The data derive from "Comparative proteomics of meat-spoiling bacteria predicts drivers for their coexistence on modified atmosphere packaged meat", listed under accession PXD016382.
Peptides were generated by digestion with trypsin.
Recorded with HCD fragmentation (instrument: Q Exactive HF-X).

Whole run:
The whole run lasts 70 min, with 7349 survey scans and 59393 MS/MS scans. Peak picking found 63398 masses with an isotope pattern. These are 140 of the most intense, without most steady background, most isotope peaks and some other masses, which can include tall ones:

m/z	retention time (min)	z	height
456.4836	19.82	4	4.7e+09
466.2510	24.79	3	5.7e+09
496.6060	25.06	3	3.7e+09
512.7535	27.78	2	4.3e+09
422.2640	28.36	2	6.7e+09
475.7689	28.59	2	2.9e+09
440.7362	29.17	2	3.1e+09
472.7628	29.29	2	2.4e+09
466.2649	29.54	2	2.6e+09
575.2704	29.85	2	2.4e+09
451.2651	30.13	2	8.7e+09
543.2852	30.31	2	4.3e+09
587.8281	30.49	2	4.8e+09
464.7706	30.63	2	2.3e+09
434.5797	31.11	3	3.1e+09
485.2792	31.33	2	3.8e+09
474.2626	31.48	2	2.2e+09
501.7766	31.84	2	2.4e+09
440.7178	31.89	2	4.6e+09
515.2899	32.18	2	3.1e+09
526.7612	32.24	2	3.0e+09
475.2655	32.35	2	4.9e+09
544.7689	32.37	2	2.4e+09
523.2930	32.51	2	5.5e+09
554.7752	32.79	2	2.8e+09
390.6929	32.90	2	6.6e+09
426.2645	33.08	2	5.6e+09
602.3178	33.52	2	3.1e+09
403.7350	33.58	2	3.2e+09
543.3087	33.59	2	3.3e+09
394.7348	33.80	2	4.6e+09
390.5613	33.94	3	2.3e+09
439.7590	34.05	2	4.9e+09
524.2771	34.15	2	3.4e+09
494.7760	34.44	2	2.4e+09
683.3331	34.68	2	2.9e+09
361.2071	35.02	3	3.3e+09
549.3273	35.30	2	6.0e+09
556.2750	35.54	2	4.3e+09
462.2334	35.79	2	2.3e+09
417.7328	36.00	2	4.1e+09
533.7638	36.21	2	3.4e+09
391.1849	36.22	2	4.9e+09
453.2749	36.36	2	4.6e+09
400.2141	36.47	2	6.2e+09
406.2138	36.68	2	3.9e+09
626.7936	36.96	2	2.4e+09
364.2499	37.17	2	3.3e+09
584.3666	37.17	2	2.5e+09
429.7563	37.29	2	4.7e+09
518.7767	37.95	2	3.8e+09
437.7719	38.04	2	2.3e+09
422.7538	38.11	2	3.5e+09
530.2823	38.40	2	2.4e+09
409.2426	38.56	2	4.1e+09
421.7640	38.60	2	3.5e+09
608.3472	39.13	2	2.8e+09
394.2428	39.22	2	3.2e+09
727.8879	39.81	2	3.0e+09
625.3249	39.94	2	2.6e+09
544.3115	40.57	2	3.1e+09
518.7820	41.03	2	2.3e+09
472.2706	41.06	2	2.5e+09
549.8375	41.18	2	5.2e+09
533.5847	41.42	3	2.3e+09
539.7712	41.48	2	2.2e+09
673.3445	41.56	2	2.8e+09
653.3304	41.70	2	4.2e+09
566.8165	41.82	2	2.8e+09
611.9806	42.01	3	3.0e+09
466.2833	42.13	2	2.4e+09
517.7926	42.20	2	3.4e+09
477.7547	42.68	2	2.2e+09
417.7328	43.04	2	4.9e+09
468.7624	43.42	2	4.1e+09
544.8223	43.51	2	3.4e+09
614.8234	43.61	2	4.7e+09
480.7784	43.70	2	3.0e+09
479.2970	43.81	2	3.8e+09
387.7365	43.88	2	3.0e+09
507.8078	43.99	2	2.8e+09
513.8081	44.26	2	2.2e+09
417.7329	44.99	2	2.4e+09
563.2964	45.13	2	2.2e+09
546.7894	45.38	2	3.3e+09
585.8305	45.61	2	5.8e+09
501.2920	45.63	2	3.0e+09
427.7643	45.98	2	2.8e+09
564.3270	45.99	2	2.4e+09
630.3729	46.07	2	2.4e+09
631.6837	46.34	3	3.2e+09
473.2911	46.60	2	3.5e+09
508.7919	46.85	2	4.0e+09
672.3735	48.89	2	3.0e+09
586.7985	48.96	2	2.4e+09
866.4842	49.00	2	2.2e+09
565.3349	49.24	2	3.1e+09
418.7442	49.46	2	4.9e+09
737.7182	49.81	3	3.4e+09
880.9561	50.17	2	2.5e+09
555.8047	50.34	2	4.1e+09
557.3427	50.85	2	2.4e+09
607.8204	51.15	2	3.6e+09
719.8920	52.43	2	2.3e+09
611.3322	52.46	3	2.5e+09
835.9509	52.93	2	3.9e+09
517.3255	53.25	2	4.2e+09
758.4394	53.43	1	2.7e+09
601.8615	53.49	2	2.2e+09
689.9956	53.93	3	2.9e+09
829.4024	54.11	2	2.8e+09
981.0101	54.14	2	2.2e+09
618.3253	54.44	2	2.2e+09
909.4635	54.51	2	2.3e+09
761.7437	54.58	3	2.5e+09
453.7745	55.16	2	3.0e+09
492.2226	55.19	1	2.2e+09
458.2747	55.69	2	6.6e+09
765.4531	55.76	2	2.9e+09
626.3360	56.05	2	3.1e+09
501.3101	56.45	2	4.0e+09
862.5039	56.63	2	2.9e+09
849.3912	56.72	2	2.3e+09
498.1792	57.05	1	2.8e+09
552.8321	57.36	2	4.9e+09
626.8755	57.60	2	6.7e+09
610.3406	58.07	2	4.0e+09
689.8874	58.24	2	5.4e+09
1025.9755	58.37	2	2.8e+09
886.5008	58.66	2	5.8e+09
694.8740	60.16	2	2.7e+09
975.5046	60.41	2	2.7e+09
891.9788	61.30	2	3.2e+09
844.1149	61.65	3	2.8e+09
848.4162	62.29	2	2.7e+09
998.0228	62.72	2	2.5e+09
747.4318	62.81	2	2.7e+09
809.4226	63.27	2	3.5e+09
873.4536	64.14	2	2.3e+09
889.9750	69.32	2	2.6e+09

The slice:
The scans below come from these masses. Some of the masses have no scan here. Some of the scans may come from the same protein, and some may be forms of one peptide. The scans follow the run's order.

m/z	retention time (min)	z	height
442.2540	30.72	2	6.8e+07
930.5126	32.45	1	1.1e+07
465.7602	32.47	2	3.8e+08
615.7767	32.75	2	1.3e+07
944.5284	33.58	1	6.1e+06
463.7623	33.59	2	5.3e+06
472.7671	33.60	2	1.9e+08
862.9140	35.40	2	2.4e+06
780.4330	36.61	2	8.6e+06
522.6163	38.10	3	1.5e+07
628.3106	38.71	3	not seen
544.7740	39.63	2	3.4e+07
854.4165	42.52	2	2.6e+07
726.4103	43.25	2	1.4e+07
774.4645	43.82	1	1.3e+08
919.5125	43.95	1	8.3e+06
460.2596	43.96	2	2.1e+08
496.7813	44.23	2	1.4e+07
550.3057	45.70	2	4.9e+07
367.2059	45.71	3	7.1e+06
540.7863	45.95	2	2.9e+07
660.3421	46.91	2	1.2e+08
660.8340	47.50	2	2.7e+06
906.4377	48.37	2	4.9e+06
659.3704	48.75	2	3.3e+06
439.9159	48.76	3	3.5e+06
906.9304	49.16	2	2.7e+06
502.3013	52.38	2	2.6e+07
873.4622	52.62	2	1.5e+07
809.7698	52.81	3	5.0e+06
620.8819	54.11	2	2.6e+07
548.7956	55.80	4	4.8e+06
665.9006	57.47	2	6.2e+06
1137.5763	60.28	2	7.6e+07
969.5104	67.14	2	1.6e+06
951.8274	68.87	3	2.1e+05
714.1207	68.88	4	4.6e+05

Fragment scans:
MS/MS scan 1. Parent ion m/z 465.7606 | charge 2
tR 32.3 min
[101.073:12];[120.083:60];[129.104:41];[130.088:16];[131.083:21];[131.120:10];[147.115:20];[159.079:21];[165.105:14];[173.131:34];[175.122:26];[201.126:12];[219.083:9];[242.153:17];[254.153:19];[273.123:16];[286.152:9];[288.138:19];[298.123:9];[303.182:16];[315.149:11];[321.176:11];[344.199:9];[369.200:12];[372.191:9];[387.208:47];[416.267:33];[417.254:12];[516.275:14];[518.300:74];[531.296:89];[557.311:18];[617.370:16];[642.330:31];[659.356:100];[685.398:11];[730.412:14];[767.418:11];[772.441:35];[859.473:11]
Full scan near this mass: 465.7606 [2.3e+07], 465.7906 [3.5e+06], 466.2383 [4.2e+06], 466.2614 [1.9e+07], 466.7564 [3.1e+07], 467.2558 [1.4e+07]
Peak annotations: 175.122 is y1+, 303.182 is y2+, 416.267 is y3+, 531.296 is y4+, 659.356 is y5+, 772.441 is y6+, 859.473 is y7+, 159.079 is b2+, 286.152 is y2-NH3+, 642.330 is y5-NH3+, 321.176 is y5-H2O++, 254.153 is b3-H2O+, 131.083 is a2+, 173.131 is SL-CO internal, 201.126 is SL internal, 242.153 is LQ internal, 101.073 is Imm-Q
Candidate: ASLQDIQR - almost certain
Source protein: ATP synthase gamma chain (atpG, A0A9Q3SYH0)

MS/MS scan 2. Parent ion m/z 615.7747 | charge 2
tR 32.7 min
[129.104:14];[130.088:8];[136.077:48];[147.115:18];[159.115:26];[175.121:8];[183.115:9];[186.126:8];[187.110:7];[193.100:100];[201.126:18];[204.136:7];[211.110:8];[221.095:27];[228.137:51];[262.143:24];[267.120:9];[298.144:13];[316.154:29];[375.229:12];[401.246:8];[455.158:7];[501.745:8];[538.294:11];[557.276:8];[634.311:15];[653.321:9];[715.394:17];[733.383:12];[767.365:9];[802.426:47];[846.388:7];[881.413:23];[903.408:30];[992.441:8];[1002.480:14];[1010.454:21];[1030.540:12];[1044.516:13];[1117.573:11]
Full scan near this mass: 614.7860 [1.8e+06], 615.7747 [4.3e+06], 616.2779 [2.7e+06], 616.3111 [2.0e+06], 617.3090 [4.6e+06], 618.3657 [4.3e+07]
Peak annotations: 147.115 is y1+, 262.143 is y2+, 375.229 is y3+, 538.294 is y4+, 653.321 is y5+, 767.365 is y6+, 881.413 is y7+, 1010.454 is y8+, 221.095 is b2+, 129.104 is y1-H2O+, 130.088 is y1-NH3+, 992.441 is y8-H2O+, 193.100 is a2+, 136.077 is Imm-Y
Candidate: GYENNDYIDK - almost certain
Source protein: a variant or close relative of Dephospho-CoA kinase (coaE, A0A9Q3SYY1)
Further peaks fit a co-eluting peptide: ISDISVGQQQR (2+, m/z 615.83): 175.121 is y1+, 201.126 is b2+, 316.154 is b3+, 715.394 is y6+, 802.426 is y7+, 1030.540 is y9+, 1117.573 is y10+

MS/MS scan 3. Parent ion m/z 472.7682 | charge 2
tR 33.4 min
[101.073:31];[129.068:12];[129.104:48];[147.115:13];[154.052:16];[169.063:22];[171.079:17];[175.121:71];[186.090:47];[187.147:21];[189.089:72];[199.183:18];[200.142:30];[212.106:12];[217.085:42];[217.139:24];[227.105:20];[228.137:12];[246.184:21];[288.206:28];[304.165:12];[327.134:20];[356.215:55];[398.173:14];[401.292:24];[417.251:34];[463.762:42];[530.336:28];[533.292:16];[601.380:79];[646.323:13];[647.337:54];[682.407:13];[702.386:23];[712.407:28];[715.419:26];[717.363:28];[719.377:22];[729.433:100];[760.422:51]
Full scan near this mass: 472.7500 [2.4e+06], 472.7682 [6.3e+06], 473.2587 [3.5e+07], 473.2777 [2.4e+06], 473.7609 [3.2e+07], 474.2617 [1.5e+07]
Peak annotations: 175.121 is y1+, 304.165 is y2+, 417.251 is y3+, 530.336 is y4+, 601.380 is y5+, 715.419 is y6+, 212.106 is b2-H2O+, 327.134 is b3-NH3+, 398.173 is b4-NH3+, 101.073 is a1+, 463.762 is parent-H2O++
Candidate: QTNALLER - almost certain
Source protein: ATP synthase gamma chain (atpG, A0A9Q3SYH0)

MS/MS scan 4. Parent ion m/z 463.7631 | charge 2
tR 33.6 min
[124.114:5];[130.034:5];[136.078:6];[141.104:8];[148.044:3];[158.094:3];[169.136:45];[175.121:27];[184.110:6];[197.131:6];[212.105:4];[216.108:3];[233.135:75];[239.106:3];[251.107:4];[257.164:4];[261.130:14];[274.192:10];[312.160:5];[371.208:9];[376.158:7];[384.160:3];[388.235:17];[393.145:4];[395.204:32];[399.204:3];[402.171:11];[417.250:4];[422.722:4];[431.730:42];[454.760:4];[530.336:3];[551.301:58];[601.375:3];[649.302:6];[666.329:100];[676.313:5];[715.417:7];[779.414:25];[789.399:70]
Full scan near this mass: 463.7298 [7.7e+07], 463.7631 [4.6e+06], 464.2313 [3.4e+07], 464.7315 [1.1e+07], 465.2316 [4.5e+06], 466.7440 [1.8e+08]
Peak annotations: 175.121 is y1+, 417.250 is y3+, 530.336 is y4+, 601.375 is y5+, 715.417 is y6+, 212.105 is b2+, 158.094 is y1-NH3+, 184.110 is a2+, 454.760 is parent-H2O++
Candidate: QT(-h2o)NALLER - about even
Source protein: ATP synthase gamma chain (atpG, A0A9Q3SYH0), if the peptide is right

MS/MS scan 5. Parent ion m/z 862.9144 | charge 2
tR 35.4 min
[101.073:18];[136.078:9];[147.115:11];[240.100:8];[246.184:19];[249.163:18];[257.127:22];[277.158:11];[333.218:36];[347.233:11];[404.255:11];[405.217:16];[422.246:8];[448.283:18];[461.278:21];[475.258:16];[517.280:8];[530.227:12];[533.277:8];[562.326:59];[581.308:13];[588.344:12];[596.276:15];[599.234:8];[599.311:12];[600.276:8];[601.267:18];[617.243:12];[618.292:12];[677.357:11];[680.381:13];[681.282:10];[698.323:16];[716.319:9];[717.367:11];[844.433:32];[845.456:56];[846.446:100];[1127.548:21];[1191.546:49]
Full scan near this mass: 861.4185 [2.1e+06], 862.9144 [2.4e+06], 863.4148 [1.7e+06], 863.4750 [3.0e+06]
Peak annotations: 517.280 is y4+, 1191.546 is y10+, 596.276 is y10++, 277.158 is b2+, 405.217 is b3+, 533.277 is b4+, 844.433 is b7+, 1127.548 is y10-CH4SO+, 249.163 is a2+, 101.073 is Imm-Q, 136.078 is Imm-Y
Candidate: YLQQPVDM(ox)TDVNER at M+1 - more likely than not
Source protein: Ribosomal RNA small subunit methyltransferase C (C122C_1518, A0ABM9VAE3), if the peptide is right

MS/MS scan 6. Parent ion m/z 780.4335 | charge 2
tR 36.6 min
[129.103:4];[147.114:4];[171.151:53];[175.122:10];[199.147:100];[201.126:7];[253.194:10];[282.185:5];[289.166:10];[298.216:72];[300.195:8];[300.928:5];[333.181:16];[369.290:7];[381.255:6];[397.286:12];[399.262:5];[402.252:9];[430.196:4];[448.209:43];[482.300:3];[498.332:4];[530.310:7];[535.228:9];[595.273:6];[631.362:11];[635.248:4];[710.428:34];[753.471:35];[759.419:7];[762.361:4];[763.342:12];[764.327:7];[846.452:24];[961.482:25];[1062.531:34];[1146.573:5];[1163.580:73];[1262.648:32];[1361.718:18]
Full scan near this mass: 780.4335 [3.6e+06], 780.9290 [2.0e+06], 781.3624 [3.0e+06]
Peak annotations: 175.122 is y1+, 289.166 is y2+, 402.252 is y3+, 530.310 is y4+, 631.362 is y5+, 759.419 is y6+, 846.452 is y7+, 961.482 is y8+, 1062.531 is y9+, 1163.580 is y10+, 1262.648 is y11+, 1361.718 is y12+, 199.147 is b2+, 298.216 is b3+, 397.286 is b4+, 498.332 is b5+, 171.151 is a2+, 369.290 is a4+, 201.126 is VT internal, 282.185 is VVT-H2O internal, 300.195 is VVT internal, 399.262 is VVVT internal
Candidate: VVVVTTDSQTQINR - almost certain
Source protein: Dephospho-CoA kinase (coaE, A0A9Q3SYY1)

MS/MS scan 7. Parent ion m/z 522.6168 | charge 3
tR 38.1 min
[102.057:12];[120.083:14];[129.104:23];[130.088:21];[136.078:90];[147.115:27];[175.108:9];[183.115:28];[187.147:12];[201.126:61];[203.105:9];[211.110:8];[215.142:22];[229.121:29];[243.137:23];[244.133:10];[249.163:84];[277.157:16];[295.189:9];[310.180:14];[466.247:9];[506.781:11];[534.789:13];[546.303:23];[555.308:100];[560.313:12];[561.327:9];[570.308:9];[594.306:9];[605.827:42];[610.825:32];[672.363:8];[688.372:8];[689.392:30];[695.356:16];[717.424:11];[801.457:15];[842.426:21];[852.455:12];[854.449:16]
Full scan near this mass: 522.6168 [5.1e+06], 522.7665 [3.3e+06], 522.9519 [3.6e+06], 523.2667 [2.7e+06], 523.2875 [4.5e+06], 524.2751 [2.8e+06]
Peak annotations: 147.115 is y1+, 717.424 is y6+, 506.781 is y9++, 555.308 is y10++, 229.121 is b2+, 129.104 is y1-H2O+, 130.088 is y1-NH3+, 546.303 is y10-H2O++, 610.825 is y11-H2O++, 211.110 is b2-H2O+, 310.180 is b3-H2O+, 102.057 is a1+, 201.126 is a2+, 187.147 is TL-CO internal, 215.142 is TL internal, 243.137 is LE internal
Candidate: EVVEPGTHTLENIK - highly likely
Source protein: Dephospho-CoA kinase (coaE, A0A9Q3SYY1)
Further peaks fit a co-eluting peptide: TTFTQGFSR (2+, m/z 522.77): 203.105 is b2+, 466.247 is y4+, 594.306 is y5+, 695.356 is y6+, 842.426 is y7+

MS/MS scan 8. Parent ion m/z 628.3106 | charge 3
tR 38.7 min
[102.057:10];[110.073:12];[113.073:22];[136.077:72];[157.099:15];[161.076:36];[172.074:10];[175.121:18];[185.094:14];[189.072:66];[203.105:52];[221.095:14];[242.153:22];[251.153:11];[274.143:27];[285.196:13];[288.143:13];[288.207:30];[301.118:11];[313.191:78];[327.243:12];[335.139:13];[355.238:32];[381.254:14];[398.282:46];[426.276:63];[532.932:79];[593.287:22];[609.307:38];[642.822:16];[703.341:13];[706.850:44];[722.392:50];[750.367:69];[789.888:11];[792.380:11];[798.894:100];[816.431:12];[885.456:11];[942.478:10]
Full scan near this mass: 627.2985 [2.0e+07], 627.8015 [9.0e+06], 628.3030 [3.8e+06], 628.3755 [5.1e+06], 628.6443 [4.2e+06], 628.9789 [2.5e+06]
Peak annotations: none
Candidate: not identified

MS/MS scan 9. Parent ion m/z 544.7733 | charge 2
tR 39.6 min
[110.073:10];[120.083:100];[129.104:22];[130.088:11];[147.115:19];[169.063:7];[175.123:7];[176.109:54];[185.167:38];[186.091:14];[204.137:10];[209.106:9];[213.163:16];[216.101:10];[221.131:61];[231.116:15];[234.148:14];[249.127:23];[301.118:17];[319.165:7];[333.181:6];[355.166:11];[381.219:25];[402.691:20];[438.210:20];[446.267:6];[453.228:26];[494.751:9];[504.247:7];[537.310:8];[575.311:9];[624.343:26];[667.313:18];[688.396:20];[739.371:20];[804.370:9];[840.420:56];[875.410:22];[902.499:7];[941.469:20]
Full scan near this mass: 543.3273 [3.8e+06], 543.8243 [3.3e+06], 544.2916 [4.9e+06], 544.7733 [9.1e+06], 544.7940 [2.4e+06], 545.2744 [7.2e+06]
Peak annotations: 147.115 is y1+, 234.148 is y2+, 381.219 is y3+, 537.310 is y5+, 624.343 is y6+, 739.371 is y7+, 840.420 is y8+, 941.469 is y9+, 249.127 is b2+, 129.104 is y1-H2O+, 130.088 is y1-NH3+, 231.116 is b2-H2O+, 221.131 is a2+, 120.083 is Imm-F
Candidate: FTTDSGVFSK - almost certain
Source protein: Ribosomal RNA small subunit methyltransferase C (C122C_1518, A0ABM9VAE3)
Further peaks fit a co-eluting peptide: ANDVIEIEGK (2+, m/z 544.29): 186.091 is b2+, 204.137 is y2+, 301.118 is b3+, 333.181 is y3+, 446.267 is y4+, 575.311 is y5+, 688.396 is y6+, 902.499 is y8+

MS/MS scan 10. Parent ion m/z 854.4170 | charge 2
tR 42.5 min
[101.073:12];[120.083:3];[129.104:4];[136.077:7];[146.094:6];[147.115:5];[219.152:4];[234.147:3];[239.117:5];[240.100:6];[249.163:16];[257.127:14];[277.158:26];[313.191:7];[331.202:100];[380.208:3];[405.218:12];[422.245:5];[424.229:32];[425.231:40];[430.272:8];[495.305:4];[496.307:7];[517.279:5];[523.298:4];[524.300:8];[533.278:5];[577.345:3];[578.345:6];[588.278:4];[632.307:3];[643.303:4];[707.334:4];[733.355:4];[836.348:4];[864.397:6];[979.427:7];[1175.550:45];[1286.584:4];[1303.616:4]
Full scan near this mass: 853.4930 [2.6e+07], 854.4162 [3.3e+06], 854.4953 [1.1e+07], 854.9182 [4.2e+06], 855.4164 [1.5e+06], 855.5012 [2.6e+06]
Peak annotations: 517.279 is y4+, 632.307 is y5+, 733.355 is y6+, 864.397 is y7+, 979.427 is y8+, 1175.550 is y10+, 588.278 is y10++, 1303.616 is y11+, 277.158 is b2+, 405.218 is b3+, 533.278 is b4+, 1286.584 is y11-NH3+, 643.303 is y11-H2O++, 707.334 is y12-H2O++, 249.163 is a2+, 101.073 is Imm-Q, 136.077 is Imm-Y
Candidate: YLQQPVDMTDVNER - almost certain
Source protein: Ribosomal RNA small subunit methyltransferase C (C122C_1518, A0ABM9VAE3)

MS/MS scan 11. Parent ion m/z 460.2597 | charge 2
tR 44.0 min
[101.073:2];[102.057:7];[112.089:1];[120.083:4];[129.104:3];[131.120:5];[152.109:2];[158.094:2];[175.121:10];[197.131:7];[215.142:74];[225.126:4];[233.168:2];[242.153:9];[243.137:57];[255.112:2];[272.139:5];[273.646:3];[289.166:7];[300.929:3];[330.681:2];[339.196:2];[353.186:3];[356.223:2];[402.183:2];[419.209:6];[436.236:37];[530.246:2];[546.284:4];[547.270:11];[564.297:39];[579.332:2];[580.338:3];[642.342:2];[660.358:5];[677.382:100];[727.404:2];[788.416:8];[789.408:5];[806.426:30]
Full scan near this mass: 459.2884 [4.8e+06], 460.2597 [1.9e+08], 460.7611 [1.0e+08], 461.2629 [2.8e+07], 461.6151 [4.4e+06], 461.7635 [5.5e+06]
Peak annotations: 175.121 is y1+, 289.166 is y2+, 436.236 is y3+, 564.297 is y4+, 677.382 is y5+, 339.196 is y5++, 806.426 is y6+, 243.137 is b2+, 356.223 is b3+, 158.094 is y1-NH3+, 272.139 is y2-NH3+, 419.209 is y3-NH3+, 546.284 is y4-H2O+, 547.270 is y4-NH3+, 660.358 is y5-NH3+, 330.681 is y5-NH3++, 788.416 is y6-H2O+, 225.126 is b2-H2O+, 215.142 is a2+, 242.153 is LQ internal, 101.073 is Imm-Q, 102.057 is Imm-E, 112.089 is Imm-R-NH3, 120.083 is Imm-F
Candidate: LELQFNR - almost certain
Source protein: ATP synthase gamma chain (atpG, A0A9Q3SYH0)

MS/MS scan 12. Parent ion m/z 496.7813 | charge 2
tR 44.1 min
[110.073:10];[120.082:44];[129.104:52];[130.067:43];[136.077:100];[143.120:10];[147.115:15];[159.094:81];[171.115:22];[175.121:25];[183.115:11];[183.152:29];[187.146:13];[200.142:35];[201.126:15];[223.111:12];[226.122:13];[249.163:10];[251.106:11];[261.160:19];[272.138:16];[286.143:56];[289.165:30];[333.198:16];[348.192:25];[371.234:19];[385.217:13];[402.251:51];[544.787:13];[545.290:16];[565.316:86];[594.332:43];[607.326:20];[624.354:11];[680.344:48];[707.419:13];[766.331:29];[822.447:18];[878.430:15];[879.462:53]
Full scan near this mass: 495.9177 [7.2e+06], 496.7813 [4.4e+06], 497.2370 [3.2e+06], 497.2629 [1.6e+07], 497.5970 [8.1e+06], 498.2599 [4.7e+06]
Peak annotations: 147.115 is y1+, 261.160 is y2+, 348.192 is y3+, 594.332 is y5+, 707.419 is y6+, 822.447 is y7+, 879.462 is y8+, 171.115 is b2+, 286.143 is b3+, 129.104 is y1-H2O+, 143.120 is a2+, 120.082 is Imm-F
Candidate: LGDIVFSNK - almost certain
Source protein: Dephospho-CoA kinase (coaE, A0A9Q3SYY1)
Further peaks fit a co-eluting peptide: KNPIGNWDYINR (3+, m/z 497.26): 175.121 is y1+, 289.165 is y2+, 402.251 is y3+, 565.316 is y4+, 624.354 is b6+, 680.344 is y5+

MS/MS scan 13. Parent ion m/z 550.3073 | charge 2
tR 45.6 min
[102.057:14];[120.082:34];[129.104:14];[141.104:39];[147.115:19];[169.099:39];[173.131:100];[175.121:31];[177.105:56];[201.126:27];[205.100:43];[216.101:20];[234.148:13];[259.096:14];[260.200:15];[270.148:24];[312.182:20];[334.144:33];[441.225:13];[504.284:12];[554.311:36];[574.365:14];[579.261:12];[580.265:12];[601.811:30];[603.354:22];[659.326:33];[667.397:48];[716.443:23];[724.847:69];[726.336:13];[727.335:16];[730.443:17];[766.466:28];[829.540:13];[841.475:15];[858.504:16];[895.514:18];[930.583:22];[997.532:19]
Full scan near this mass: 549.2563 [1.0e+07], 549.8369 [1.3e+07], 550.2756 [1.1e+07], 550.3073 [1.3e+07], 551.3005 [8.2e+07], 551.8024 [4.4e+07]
Peak annotations: 175.121 is y1+, 312.182 is y2+, 441.225 is y3+, 554.311 is y4+, 667.397 is y5+, 766.466 is y6+, 895.514 is y7+, 205.100 is b2+, 334.144 is b3+, 177.105 is a2+, 102.057 is Imm-E, 120.082 is Imm-F
Candidate: GFEVILEHR - almost certain
Source protein: ATP synthase gamma chain (atpG, A0A9Q3SYH0)

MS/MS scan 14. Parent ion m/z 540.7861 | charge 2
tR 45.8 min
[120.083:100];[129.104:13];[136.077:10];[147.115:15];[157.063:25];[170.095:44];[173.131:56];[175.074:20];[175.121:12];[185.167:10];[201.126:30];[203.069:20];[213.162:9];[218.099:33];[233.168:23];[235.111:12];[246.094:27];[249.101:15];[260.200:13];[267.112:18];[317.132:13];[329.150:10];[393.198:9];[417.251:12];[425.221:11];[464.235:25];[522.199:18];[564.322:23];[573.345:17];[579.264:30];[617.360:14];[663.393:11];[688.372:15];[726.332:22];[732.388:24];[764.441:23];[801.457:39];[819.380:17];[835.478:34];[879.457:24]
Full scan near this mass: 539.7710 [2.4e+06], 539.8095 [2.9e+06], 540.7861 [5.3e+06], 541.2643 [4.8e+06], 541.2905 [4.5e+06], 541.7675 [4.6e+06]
Peak annotations: 147.115 is y1+, 417.251 is y4+, 564.322 is y5+, 663.393 is y6+, 764.441 is y7+, 835.478 is y8+, 246.094 is b2+, 317.132 is b3+, 129.104 is y1-H2O+, 218.099 is a2+, 120.083 is Imm-F
Candidate: NMATVFGNVK - almost certain
Source protein: Ribosomal RNA small subunit methyltransferase C (C122C_1518, A0ABM9VAE3)

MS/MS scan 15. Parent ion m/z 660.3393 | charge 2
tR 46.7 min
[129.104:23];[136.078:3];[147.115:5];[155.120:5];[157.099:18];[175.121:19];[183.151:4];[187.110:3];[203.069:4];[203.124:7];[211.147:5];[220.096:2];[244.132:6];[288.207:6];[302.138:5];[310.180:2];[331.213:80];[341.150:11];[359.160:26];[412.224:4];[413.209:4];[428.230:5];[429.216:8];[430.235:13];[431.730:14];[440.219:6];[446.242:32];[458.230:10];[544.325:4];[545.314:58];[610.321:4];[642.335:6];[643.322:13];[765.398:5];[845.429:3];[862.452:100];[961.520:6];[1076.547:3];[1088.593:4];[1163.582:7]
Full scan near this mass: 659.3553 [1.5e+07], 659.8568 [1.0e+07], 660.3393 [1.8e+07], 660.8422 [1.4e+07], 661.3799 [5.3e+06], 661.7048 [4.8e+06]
Peak annotations: 175.121 is y1+, 288.207 is y2+, 765.398 is y6+, 862.452 is y7+, 431.730 is y7++, 961.520 is y8+, 1076.547 is y9+, 1163.582 is y10+, 157.099 is b2+, 244.132 is b3+, 359.160 is b4+, 458.230 is b5+, 845.429 is y7-NH3+, 341.150 is b4-H2O+, 440.219 is b5-H2O+, 129.104 is a2+, 430.235 is a5+, 187.110 is VS internal, 203.069 is SD internal, 302.138 is VSD internal
Candidate: GVSDVPSFNEIR - almost certain
Source protein: ATP synthase gamma chain (atpG, A0A9Q3SYH0)

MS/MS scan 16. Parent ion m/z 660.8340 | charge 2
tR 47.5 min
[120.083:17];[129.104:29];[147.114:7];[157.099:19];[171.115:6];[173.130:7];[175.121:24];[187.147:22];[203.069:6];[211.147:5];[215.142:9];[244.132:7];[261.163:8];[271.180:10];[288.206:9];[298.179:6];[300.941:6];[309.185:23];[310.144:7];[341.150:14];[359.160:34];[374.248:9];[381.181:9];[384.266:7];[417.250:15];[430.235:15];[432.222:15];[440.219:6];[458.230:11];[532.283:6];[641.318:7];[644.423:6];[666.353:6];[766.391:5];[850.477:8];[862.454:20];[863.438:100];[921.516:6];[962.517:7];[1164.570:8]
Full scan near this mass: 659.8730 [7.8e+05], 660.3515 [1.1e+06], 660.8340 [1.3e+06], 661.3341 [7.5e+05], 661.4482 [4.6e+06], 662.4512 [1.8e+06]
Relative to scan 15, the neutral mass is about 0.99 Da heavier. The peaks in common include scan 15's b2+, b3+, b4+, b5+, y1+ and y2+. Shifted by that mass, divided by the ion's charge: that scan's y7+ to 863.438, y7++ to 432.222, y10+ to 1164.570.
Peak annotations: 175.121 is y1+, 288.206 is y2+, 417.250 is y3+, 532.283 is y4+, 863.438 is y7+, 432.222 is y7++, 1164.570 is y10+, 157.099 is b2+, 244.132 is b3+, 359.160 is b4+, 458.230 is b5+, 271.180 is y2-NH3+, 341.150 is b4-H2O+, 440.219 is b5-H2O+, 129.104 is a2+, 430.235 is a5+, 203.069 is SD internal, 120.083 is Imm-F
Candidate: GVSDVPSFN(deam)EIR - almost certain
Source protein: ATP synthase gamma chain (atpG, A0A9Q3SYH0)

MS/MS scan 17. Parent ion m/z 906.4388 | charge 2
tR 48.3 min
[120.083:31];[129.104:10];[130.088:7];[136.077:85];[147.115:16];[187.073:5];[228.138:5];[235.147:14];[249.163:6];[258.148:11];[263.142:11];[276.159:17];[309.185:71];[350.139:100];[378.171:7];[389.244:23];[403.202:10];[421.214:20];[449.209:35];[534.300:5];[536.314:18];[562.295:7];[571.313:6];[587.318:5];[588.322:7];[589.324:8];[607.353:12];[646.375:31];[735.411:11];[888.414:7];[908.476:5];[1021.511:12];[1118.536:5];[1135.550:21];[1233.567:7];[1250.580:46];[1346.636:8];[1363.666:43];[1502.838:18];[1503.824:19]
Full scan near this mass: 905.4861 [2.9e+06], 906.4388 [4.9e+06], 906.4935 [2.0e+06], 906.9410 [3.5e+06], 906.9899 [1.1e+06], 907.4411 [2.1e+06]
Peak annotations: 147.115 is y1+, 276.159 is y2+, 389.244 is y3+, 536.314 is y4+, 607.353 is y5+, 735.411 is y6+, 1021.511 is y9+, 1135.550 is y10+, 1250.580 is y11+, 1363.666 is y12+, 187.073 is b2+, 350.139 is b3+, 449.209 is b4+, 562.295 is b5+, 129.104 is y1-H2O+, 130.088 is y1-NH3+, 258.148 is y2-H2O+, 1346.636 is y12-NH3+, 421.214 is a4+, 534.300 is a5+, 235.147 is YV-CO internal, 263.142 is YV internal, 378.171 is DYV internal, 120.083 is Imm-F, 136.077 is Imm-Y
Candidate: ADYVLDNNGDQAFLEK - almost certain
Source protein: Dephospho-CoA kinase (coaE, A0A9Q3SYY1)

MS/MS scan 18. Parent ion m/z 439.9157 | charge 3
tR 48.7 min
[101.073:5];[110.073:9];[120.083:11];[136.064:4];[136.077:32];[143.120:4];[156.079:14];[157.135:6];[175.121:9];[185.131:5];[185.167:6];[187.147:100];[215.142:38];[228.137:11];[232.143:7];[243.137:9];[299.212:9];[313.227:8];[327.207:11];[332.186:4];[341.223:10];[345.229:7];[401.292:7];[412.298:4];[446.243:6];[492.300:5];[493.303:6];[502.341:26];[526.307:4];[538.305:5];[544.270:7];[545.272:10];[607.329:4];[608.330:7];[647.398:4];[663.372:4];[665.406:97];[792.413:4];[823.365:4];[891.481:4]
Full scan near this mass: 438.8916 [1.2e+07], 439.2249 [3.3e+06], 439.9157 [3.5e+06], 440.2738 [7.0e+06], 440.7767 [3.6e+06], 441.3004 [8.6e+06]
Peak annotations: 156.079 is y1+, 526.307 is y5+, 663.372 is y6+, 332.186 is y6++, 792.413 is y7+, 891.481 is y8+, 446.243 is y8++, 538.305 is y10++, 243.137 is b2+, 215.142 is a2+, 110.073 is Imm-H
Candidate: LEAIVEHLVSAH - highly likely
Source protein: ATP synthase gamma chain (atpG, A0A9Q3SYH0)

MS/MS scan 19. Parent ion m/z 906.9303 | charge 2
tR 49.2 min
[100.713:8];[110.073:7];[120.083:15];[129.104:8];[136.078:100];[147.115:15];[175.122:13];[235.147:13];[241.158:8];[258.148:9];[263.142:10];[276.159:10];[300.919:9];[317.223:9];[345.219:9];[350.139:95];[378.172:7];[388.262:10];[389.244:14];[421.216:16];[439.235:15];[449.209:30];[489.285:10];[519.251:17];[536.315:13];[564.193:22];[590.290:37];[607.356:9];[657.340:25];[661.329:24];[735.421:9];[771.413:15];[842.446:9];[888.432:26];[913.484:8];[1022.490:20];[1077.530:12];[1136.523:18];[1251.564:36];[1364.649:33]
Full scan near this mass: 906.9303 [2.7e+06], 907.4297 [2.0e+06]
Compared with scan 17, this peptide measures about 0.98 Da heavier. Shared peaks include that scan's b3+, b4+, y1+, y2+, y3+, y4+ and y5+. Shifted by that mass: scan 17's y9+ to 1022.490, y11+ to 1251.564, y12+ to 1364.649.
Peak annotations: 147.115 is y1+, 276.159 is y2+, 389.244 is y3+, 536.315 is y4+, 607.356 is y5+, 1022.490 is y9+, 1251.564 is y11+, 1364.649 is y12+, 350.139 is b3+, 449.209 is b4+, 129.104 is y1-H2O+, 258.148 is y2-H2O+, 421.216 is a4+, 235.147 is YV-CO internal, 263.142 is YV internal, 378.172 is DYV internal, 120.083 is Imm-F, 136.078 is Imm-Y
Candidate: ADYVLDNN(deam)GDQAFLEK - highly likely
Source protein: Dephospho-CoA kinase (coaE, A0A9Q3SYY1)

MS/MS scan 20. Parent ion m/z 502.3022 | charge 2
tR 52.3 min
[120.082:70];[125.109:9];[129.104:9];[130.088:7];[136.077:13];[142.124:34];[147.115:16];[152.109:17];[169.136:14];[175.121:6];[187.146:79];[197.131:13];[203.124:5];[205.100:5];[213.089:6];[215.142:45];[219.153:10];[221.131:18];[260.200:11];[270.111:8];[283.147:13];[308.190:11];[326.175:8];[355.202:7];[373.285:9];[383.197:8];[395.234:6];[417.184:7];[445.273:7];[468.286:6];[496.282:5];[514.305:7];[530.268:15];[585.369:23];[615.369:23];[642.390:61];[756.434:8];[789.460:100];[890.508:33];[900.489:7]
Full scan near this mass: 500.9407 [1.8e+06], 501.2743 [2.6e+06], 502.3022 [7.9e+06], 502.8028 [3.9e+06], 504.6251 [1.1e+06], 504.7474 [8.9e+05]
Peak annotations: 147.115 is y1+, 260.200 is y2+, 373.285 is y3+, 585.369 is y5+, 642.390 is y6+, 789.460 is y7+, 395.234 is y7++, 890.508 is y8+, 215.142 is b2+, 129.104 is y1-H2O+, 130.088 is y1-NH3+, 197.131 is b2-H2O+, 187.146 is a2+, 205.100 is FG internal, 213.089 is PD internal, 270.111 is GPD internal, 326.175 is PDI internal, 383.197 is GPDI internal, 417.184 is FGPD internal, 120.082 is Imm-F
Candidate: LTFGPDIIK - almost certain
Source protein: Dephospho-CoA kinase (coaE, A0A9Q3SYY1)

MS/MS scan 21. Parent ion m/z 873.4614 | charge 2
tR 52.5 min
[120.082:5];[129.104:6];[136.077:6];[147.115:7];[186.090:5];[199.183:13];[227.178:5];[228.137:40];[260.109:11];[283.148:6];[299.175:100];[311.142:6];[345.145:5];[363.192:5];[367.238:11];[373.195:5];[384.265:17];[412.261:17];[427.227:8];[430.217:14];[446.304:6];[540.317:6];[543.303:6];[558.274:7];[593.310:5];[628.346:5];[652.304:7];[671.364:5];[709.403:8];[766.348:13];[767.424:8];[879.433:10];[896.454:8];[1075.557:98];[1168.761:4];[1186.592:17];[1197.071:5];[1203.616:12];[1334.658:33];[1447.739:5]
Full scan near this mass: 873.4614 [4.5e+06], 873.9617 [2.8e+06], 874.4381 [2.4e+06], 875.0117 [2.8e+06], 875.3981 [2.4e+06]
Peak annotations: 147.115 is y1+, 363.192 is y3+, 652.304 is y6+, 766.348 is y7+, 879.433 is y8+, 1075.557 is y10+, 1203.616 is y11+, 1334.658 is y12+, 1447.739 is y13+, 228.137 is b2+, 299.175 is b3+, 412.261 is b4+, 543.303 is b5+, 671.364 is b6+, 129.104 is y1-H2O+, 1186.592 is y11-NH3+, 593.310 is y11-H2O++, 384.265 is a4+, 186.090 is NA internal, 260.109 is MQ internal, 373.195 is IMQ internal, 430.217 is NAIM internal
Candidate: LNAIMQPVINSAMTDK - almost certain
Source protein: a variant or close relative of Dephospho-CoA kinase (coaE, A0A9Q3SYY1)

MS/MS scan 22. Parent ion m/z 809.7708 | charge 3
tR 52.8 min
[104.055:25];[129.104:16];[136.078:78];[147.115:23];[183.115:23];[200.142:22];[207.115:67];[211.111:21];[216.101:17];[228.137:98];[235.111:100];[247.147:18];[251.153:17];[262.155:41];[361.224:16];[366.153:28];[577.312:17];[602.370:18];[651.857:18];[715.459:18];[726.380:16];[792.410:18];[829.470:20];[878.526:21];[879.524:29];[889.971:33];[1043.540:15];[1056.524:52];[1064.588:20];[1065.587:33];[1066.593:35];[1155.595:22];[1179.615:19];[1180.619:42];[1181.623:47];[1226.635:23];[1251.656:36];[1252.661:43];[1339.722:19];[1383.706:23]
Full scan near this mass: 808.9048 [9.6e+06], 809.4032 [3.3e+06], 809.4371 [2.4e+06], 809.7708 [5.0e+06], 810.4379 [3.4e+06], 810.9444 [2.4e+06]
Peak annotations: 147.115 is y1+, 1056.524 is y10+, 1155.595 is y11+, 1226.635 is y12+, 1339.722 is y13+, 1043.540 is y20++, 228.137 is b2+, 129.104 is y1-H2O+, 211.111 is b2-NH3+, 200.142 is a2+, 136.078 is Imm-Y
Candidate: LNLDTTNTTILAVGGNGADFYKK at M+1 - highly likely
Source protein: ATP synthase gamma chain (atpG, A0A9Q3SYH0)

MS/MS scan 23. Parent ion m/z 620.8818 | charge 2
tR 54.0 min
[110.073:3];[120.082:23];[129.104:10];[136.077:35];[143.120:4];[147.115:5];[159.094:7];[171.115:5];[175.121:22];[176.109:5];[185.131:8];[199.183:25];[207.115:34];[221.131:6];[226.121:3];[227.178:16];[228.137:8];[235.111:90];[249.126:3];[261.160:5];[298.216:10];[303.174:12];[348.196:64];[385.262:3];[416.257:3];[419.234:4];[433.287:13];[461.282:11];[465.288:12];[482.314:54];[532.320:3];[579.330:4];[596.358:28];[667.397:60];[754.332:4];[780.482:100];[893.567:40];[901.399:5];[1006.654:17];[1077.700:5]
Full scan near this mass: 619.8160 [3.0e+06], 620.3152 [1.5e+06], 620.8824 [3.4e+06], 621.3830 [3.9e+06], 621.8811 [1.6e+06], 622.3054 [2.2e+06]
Peak annotations: 175.121 is y1+, 385.262 is y3+, 482.314 is y4+, 596.358 is y5+, 667.397 is y6+, 780.482 is y7+, 893.567 is y8+, 1006.654 is y9+, 1077.700 is y10+, 235.111 is b2+, 348.196 is b3+, 461.282 is b4+, 465.288 is y4-NH3+, 579.330 is y5-NH3+, 207.115 is a2+, 433.287 is a4+, 185.131 is AL internal, 199.183 is LI-CO internal, 227.178 is LI internal, 298.216 is ALI internal, 136.077 is Imm-Y
Candidate: YALILANPPIR - almost certain
Source protein: Ribosomal RNA small subunit methyltransferase C (C122C_1518, A0ABM9VAE3)

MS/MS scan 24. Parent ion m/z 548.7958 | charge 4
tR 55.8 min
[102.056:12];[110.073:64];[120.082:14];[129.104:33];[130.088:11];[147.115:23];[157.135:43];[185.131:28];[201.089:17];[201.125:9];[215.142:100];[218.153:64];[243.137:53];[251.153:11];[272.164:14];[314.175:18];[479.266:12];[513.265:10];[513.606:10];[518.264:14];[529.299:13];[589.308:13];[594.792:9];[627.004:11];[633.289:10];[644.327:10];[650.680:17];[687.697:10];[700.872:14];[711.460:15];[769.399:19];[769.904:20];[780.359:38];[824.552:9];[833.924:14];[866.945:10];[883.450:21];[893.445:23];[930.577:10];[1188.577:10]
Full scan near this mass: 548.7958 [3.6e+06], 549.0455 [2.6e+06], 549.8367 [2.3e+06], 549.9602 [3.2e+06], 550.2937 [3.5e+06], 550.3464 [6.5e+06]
Against scan 18, the neutral mass is about 874.43 Da heavier. Shared peaks include scan 18's b2+. Moved by the same mass, divided by the ion's charge: scan 18's y6++ to 769.399 (y14++ here), y8++ to 883.450 (y16++ here).
Peak annotations: 147.115 is y1+, 218.153 is y2+, 518.264 is y5+, 633.289 is y6+, 780.359 is y7+, 893.445 is y8+, 1188.577 is y11+, 594.792 is y11++, 644.327 is y12++, 700.872 is y13++, 769.399 is y14++, 513.265 is y14+++, 833.924 is y15++, 883.450 is y16++, 589.308 is y16+++, 627.004 is y17+++, 650.680 is y18+++, 243.137 is b2+, 314.175 is b3+, 129.104 is y1-H2O+, 130.088 is y1-NH3+, 201.125 is y2-NH3+, 215.142 is a2+, 157.135 is AI-CO internal, 185.131 is AI internal, 201.089 is EA internal, 251.153 is HL internal, 479.266 is IVEH internal, 102.056 is Imm-E, 110.073 is Imm-H, 120.082 is Imm-F, 769.904 is y14++ isotope
Candidate: LEAIVEHLVSAHLFDNADAK - almost certain
Source protein: ATP synthase gamma chain (atpG, A0A9Q3SYH0)

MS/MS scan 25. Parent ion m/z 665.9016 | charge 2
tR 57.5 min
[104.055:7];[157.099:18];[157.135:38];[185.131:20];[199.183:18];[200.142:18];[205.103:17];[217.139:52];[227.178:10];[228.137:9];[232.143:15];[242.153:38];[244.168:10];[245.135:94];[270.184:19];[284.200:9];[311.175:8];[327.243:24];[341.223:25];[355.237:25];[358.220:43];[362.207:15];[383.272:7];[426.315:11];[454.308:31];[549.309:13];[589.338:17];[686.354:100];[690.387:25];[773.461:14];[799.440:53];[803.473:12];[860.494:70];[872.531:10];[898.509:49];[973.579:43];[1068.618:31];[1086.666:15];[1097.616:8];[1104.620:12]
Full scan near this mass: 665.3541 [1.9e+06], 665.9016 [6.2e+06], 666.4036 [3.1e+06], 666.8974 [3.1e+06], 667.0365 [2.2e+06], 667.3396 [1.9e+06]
Peak annotations: 362.207 is y4+, 589.338 is y7+, 690.387 is y8+, 803.473 is y9+, 860.494 is y10+, 973.579 is y11+, 1086.666 is y12+, 245.135 is b2+, 358.220 is b3+, 217.139 is a2+, 228.137 is GGI internal, 284.200 is IIG internal, 104.055 is Imm-M
Candidate: MLIIGLTGGIGTGK - almost certain
Source protein: Dephospho-CoA kinase (coaE, A0A9Q3SYY1)

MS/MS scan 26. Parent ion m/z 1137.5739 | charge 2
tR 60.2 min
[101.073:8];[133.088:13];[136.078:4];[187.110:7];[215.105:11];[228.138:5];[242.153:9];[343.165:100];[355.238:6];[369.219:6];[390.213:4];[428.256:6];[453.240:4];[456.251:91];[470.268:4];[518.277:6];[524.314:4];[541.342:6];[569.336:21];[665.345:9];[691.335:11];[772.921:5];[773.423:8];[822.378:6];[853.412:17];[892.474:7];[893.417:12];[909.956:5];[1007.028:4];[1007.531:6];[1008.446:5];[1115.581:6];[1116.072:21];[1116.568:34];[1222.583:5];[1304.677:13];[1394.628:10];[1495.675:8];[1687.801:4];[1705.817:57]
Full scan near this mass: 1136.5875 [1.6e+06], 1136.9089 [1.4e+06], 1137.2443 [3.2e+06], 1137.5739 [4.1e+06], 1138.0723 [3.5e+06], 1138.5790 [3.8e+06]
Peak annotations: 691.335 is y7+, 822.378 is y8+, 893.417 is y9+, 1008.446 is y10+, 1222.583 is y12+, 1394.628 is y14+, 1495.675 is y15+, 1705.817 is y17+, 853.412 is y17++, 909.956 is y18++, 215.105 is b2+, 343.165 is b3+, 456.251 is b4+, 569.336 is b5+, 1687.801 is y17-H2O+, 187.110 is a2+, 428.256 is a4+, 541.342 is a5+, 228.138 is VQ internal, 242.153 is QL internal, 355.238 is QLL internal, 369.219 is PLTG internal, 101.073 is Imm-Q
Candidate: DVQLLPLTGDTLDAMGGTEAEK - almost certain
Source protein: ATP synthase gamma chain (atpG, A0A9Q3SYH0)
Further peaks fit a co-eluting peptide: AEKDETDTELALLYAQAQNPDSINIFGATGGR (3+, m/z 1136.90): 390.213 is y4+, 518.277 is y6+, 665.345 is y7+, 892.474 is y9+, 1304.677 is y13+

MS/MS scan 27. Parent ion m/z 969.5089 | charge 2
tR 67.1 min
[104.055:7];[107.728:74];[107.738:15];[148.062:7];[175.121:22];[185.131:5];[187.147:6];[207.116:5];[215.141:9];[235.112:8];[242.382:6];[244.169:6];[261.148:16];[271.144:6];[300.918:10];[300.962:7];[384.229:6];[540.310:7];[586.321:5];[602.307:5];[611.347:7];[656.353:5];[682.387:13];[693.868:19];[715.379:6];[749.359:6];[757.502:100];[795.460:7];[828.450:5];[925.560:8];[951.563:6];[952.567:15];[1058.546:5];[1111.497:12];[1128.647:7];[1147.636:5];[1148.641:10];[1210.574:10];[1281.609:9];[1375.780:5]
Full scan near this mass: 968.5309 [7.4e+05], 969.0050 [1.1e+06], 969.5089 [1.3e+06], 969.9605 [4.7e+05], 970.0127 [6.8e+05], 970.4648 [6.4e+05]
Peak annotations: 148.062 is y1+, 261.148 is y2+, 271.144 is b3+, 384.229 is b4+, 586.321 is b6+, 715.379 is b7+, 828.450 is b8+, 1058.546 is b10+, 104.055 is Imm-M
Candidate: QAAITTEITEITGGM(ox)AALE at M+2 - highly likely
Source protein: ATP synthase gamma chain (atpG, A0A9Q3SYH0)

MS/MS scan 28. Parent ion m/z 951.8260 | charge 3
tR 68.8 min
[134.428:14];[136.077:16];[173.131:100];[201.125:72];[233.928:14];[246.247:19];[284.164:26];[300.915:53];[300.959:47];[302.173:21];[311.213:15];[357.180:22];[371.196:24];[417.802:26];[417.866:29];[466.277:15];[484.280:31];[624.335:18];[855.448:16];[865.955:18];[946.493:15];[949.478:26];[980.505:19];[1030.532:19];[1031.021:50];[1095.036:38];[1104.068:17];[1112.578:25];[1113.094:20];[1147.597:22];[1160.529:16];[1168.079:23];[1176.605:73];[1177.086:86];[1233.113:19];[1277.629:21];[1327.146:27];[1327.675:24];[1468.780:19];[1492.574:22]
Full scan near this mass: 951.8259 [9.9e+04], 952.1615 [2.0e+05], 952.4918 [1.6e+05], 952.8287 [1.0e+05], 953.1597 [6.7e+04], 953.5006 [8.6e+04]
Peak annotations: 949.478 is y7+, 1147.597 is y9+, 1468.780 is y12+, 865.955 is y14++, 1030.532 is y17++, 1095.036 is y18++, 1233.113 is y20++, 1327.146 is y22++, 201.125 is b2+, 302.173 is b3+, 1168.079 is y19-NH3++, 284.164 is b3-H2O+, 371.196 is b4-H2O+, 484.280 is b5-H2O+, 173.131 is a2+, 136.077 is Imm-Y
Candidate: TVTSLYETEVFDALHVVYNHFVNR - highly likely
Source protein: ATP synthase gamma chain (atpG, A0A9Q3SYH0)

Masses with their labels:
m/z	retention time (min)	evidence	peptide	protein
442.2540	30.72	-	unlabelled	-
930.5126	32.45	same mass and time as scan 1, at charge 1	ASLQDIQR	atpG
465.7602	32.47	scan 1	ASLQDIQR	atpG
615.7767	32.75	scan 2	GYENNDYIDK	a variant or close relative of coaE
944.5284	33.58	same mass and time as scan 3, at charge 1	QTNALLER	atpG
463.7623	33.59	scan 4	QT(-h2o)NALLER (only a guess)	atpG, if the peptide is right
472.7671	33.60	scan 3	QTNALLER	atpG
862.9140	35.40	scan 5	YLQQPVDM(ox)TDVNER at M+1 (uncertain)	Ribosomal RNA small subunit methyltransferase C (A0ABM9VAE3), if the peptide is right
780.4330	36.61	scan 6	VVVVTTDSQTQINR	coaE
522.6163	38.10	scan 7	EVVEPGTHTLENIK	coaE
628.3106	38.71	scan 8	unlabelled	-
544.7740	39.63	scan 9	FTTDSGVFSK	Ribosomal RNA small subunit methyltransferase C (A0ABM9VAE3)
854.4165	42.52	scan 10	YLQQPVDMTDVNER	Ribosomal RNA small subunit methyltransferase C (A0ABM9VAE3)
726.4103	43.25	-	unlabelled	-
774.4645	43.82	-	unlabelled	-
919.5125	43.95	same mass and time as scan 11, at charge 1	LELQFNR	atpG
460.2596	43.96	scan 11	LELQFNR	atpG
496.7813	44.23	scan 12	LGDIVFSNK	coaE
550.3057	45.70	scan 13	GFEVILEHR	atpG
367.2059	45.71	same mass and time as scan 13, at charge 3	GFEVILEHR	atpG
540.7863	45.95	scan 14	NMATVFGNVK	Ribosomal RNA small subunit methyltransferase C (A0ABM9VAE3)
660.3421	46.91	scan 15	GVSDVPSFNEIR	atpG
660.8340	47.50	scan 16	GVSDVPSFN(deam)EIR	atpG
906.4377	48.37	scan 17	ADYVLDNNGDQAFLEK	coaE
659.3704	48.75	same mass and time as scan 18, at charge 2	LEAIVEHLVSAH	atpG
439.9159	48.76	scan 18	LEAIVEHLVSAH	atpG
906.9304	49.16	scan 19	ADYVLDNN(deam)GDQAFLEK	coaE
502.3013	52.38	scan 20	LTFGPDIIK	coaE
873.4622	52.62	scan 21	LNAIMQPVINSAMTDK	a variant or close relative of coaE
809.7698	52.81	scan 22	LNLDTTNTTILAVGGNGADFYKK at M+1	atpG
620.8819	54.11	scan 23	YALILANPPIR	Ribosomal RNA small subunit methyltransferase C (A0ABM9VAE3)
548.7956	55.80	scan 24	LEAIVEHLVSAHLFDNADAK	atpG
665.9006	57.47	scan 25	MLIIGLTGGIGTGK	coaE
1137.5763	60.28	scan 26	DVQLLPLTGDTLDAMGGTEAEK	atpG
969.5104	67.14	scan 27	QAAITTEITEITGGM(ox)AALE at M+2	atpG
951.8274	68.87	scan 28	TVTSLYETEVFDALHVVYNHFVNR	atpG
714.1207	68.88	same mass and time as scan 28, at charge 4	TVTSLYETEVFDALHVVYNHFVNR	atpG

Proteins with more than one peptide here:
- Scans 1, 3, 11, 13, 15, 16, 18, 22, 24, 26, 27 and 28: 11 peptides of ATP synthase gamma chain (atpG, A0A9Q3SYH0). These scans cover residues 2-9, 49-68, 103-133, 135-155, 160-183, 190-211, 275-281 and 284-302 of its 302 residues. Scan 4 may belong here too.
- Scans 2, 6, 7, 12, 17, 19, 20, 21 and 25: 8 peptides of Dephospho-CoA kinase (coaE, A0A9Q3SYY1) or of its close relatives.
- Scans 9, 10, 14 and 23: 4 peptides of Ribosomal RNA small subunit methyltransferase C (C122C_1518, A0ABM9VAE3). These scans cover residues 38-47, 88-101, 134-144 and 183-192 of its 213 residues. Scan 5 may belong here too.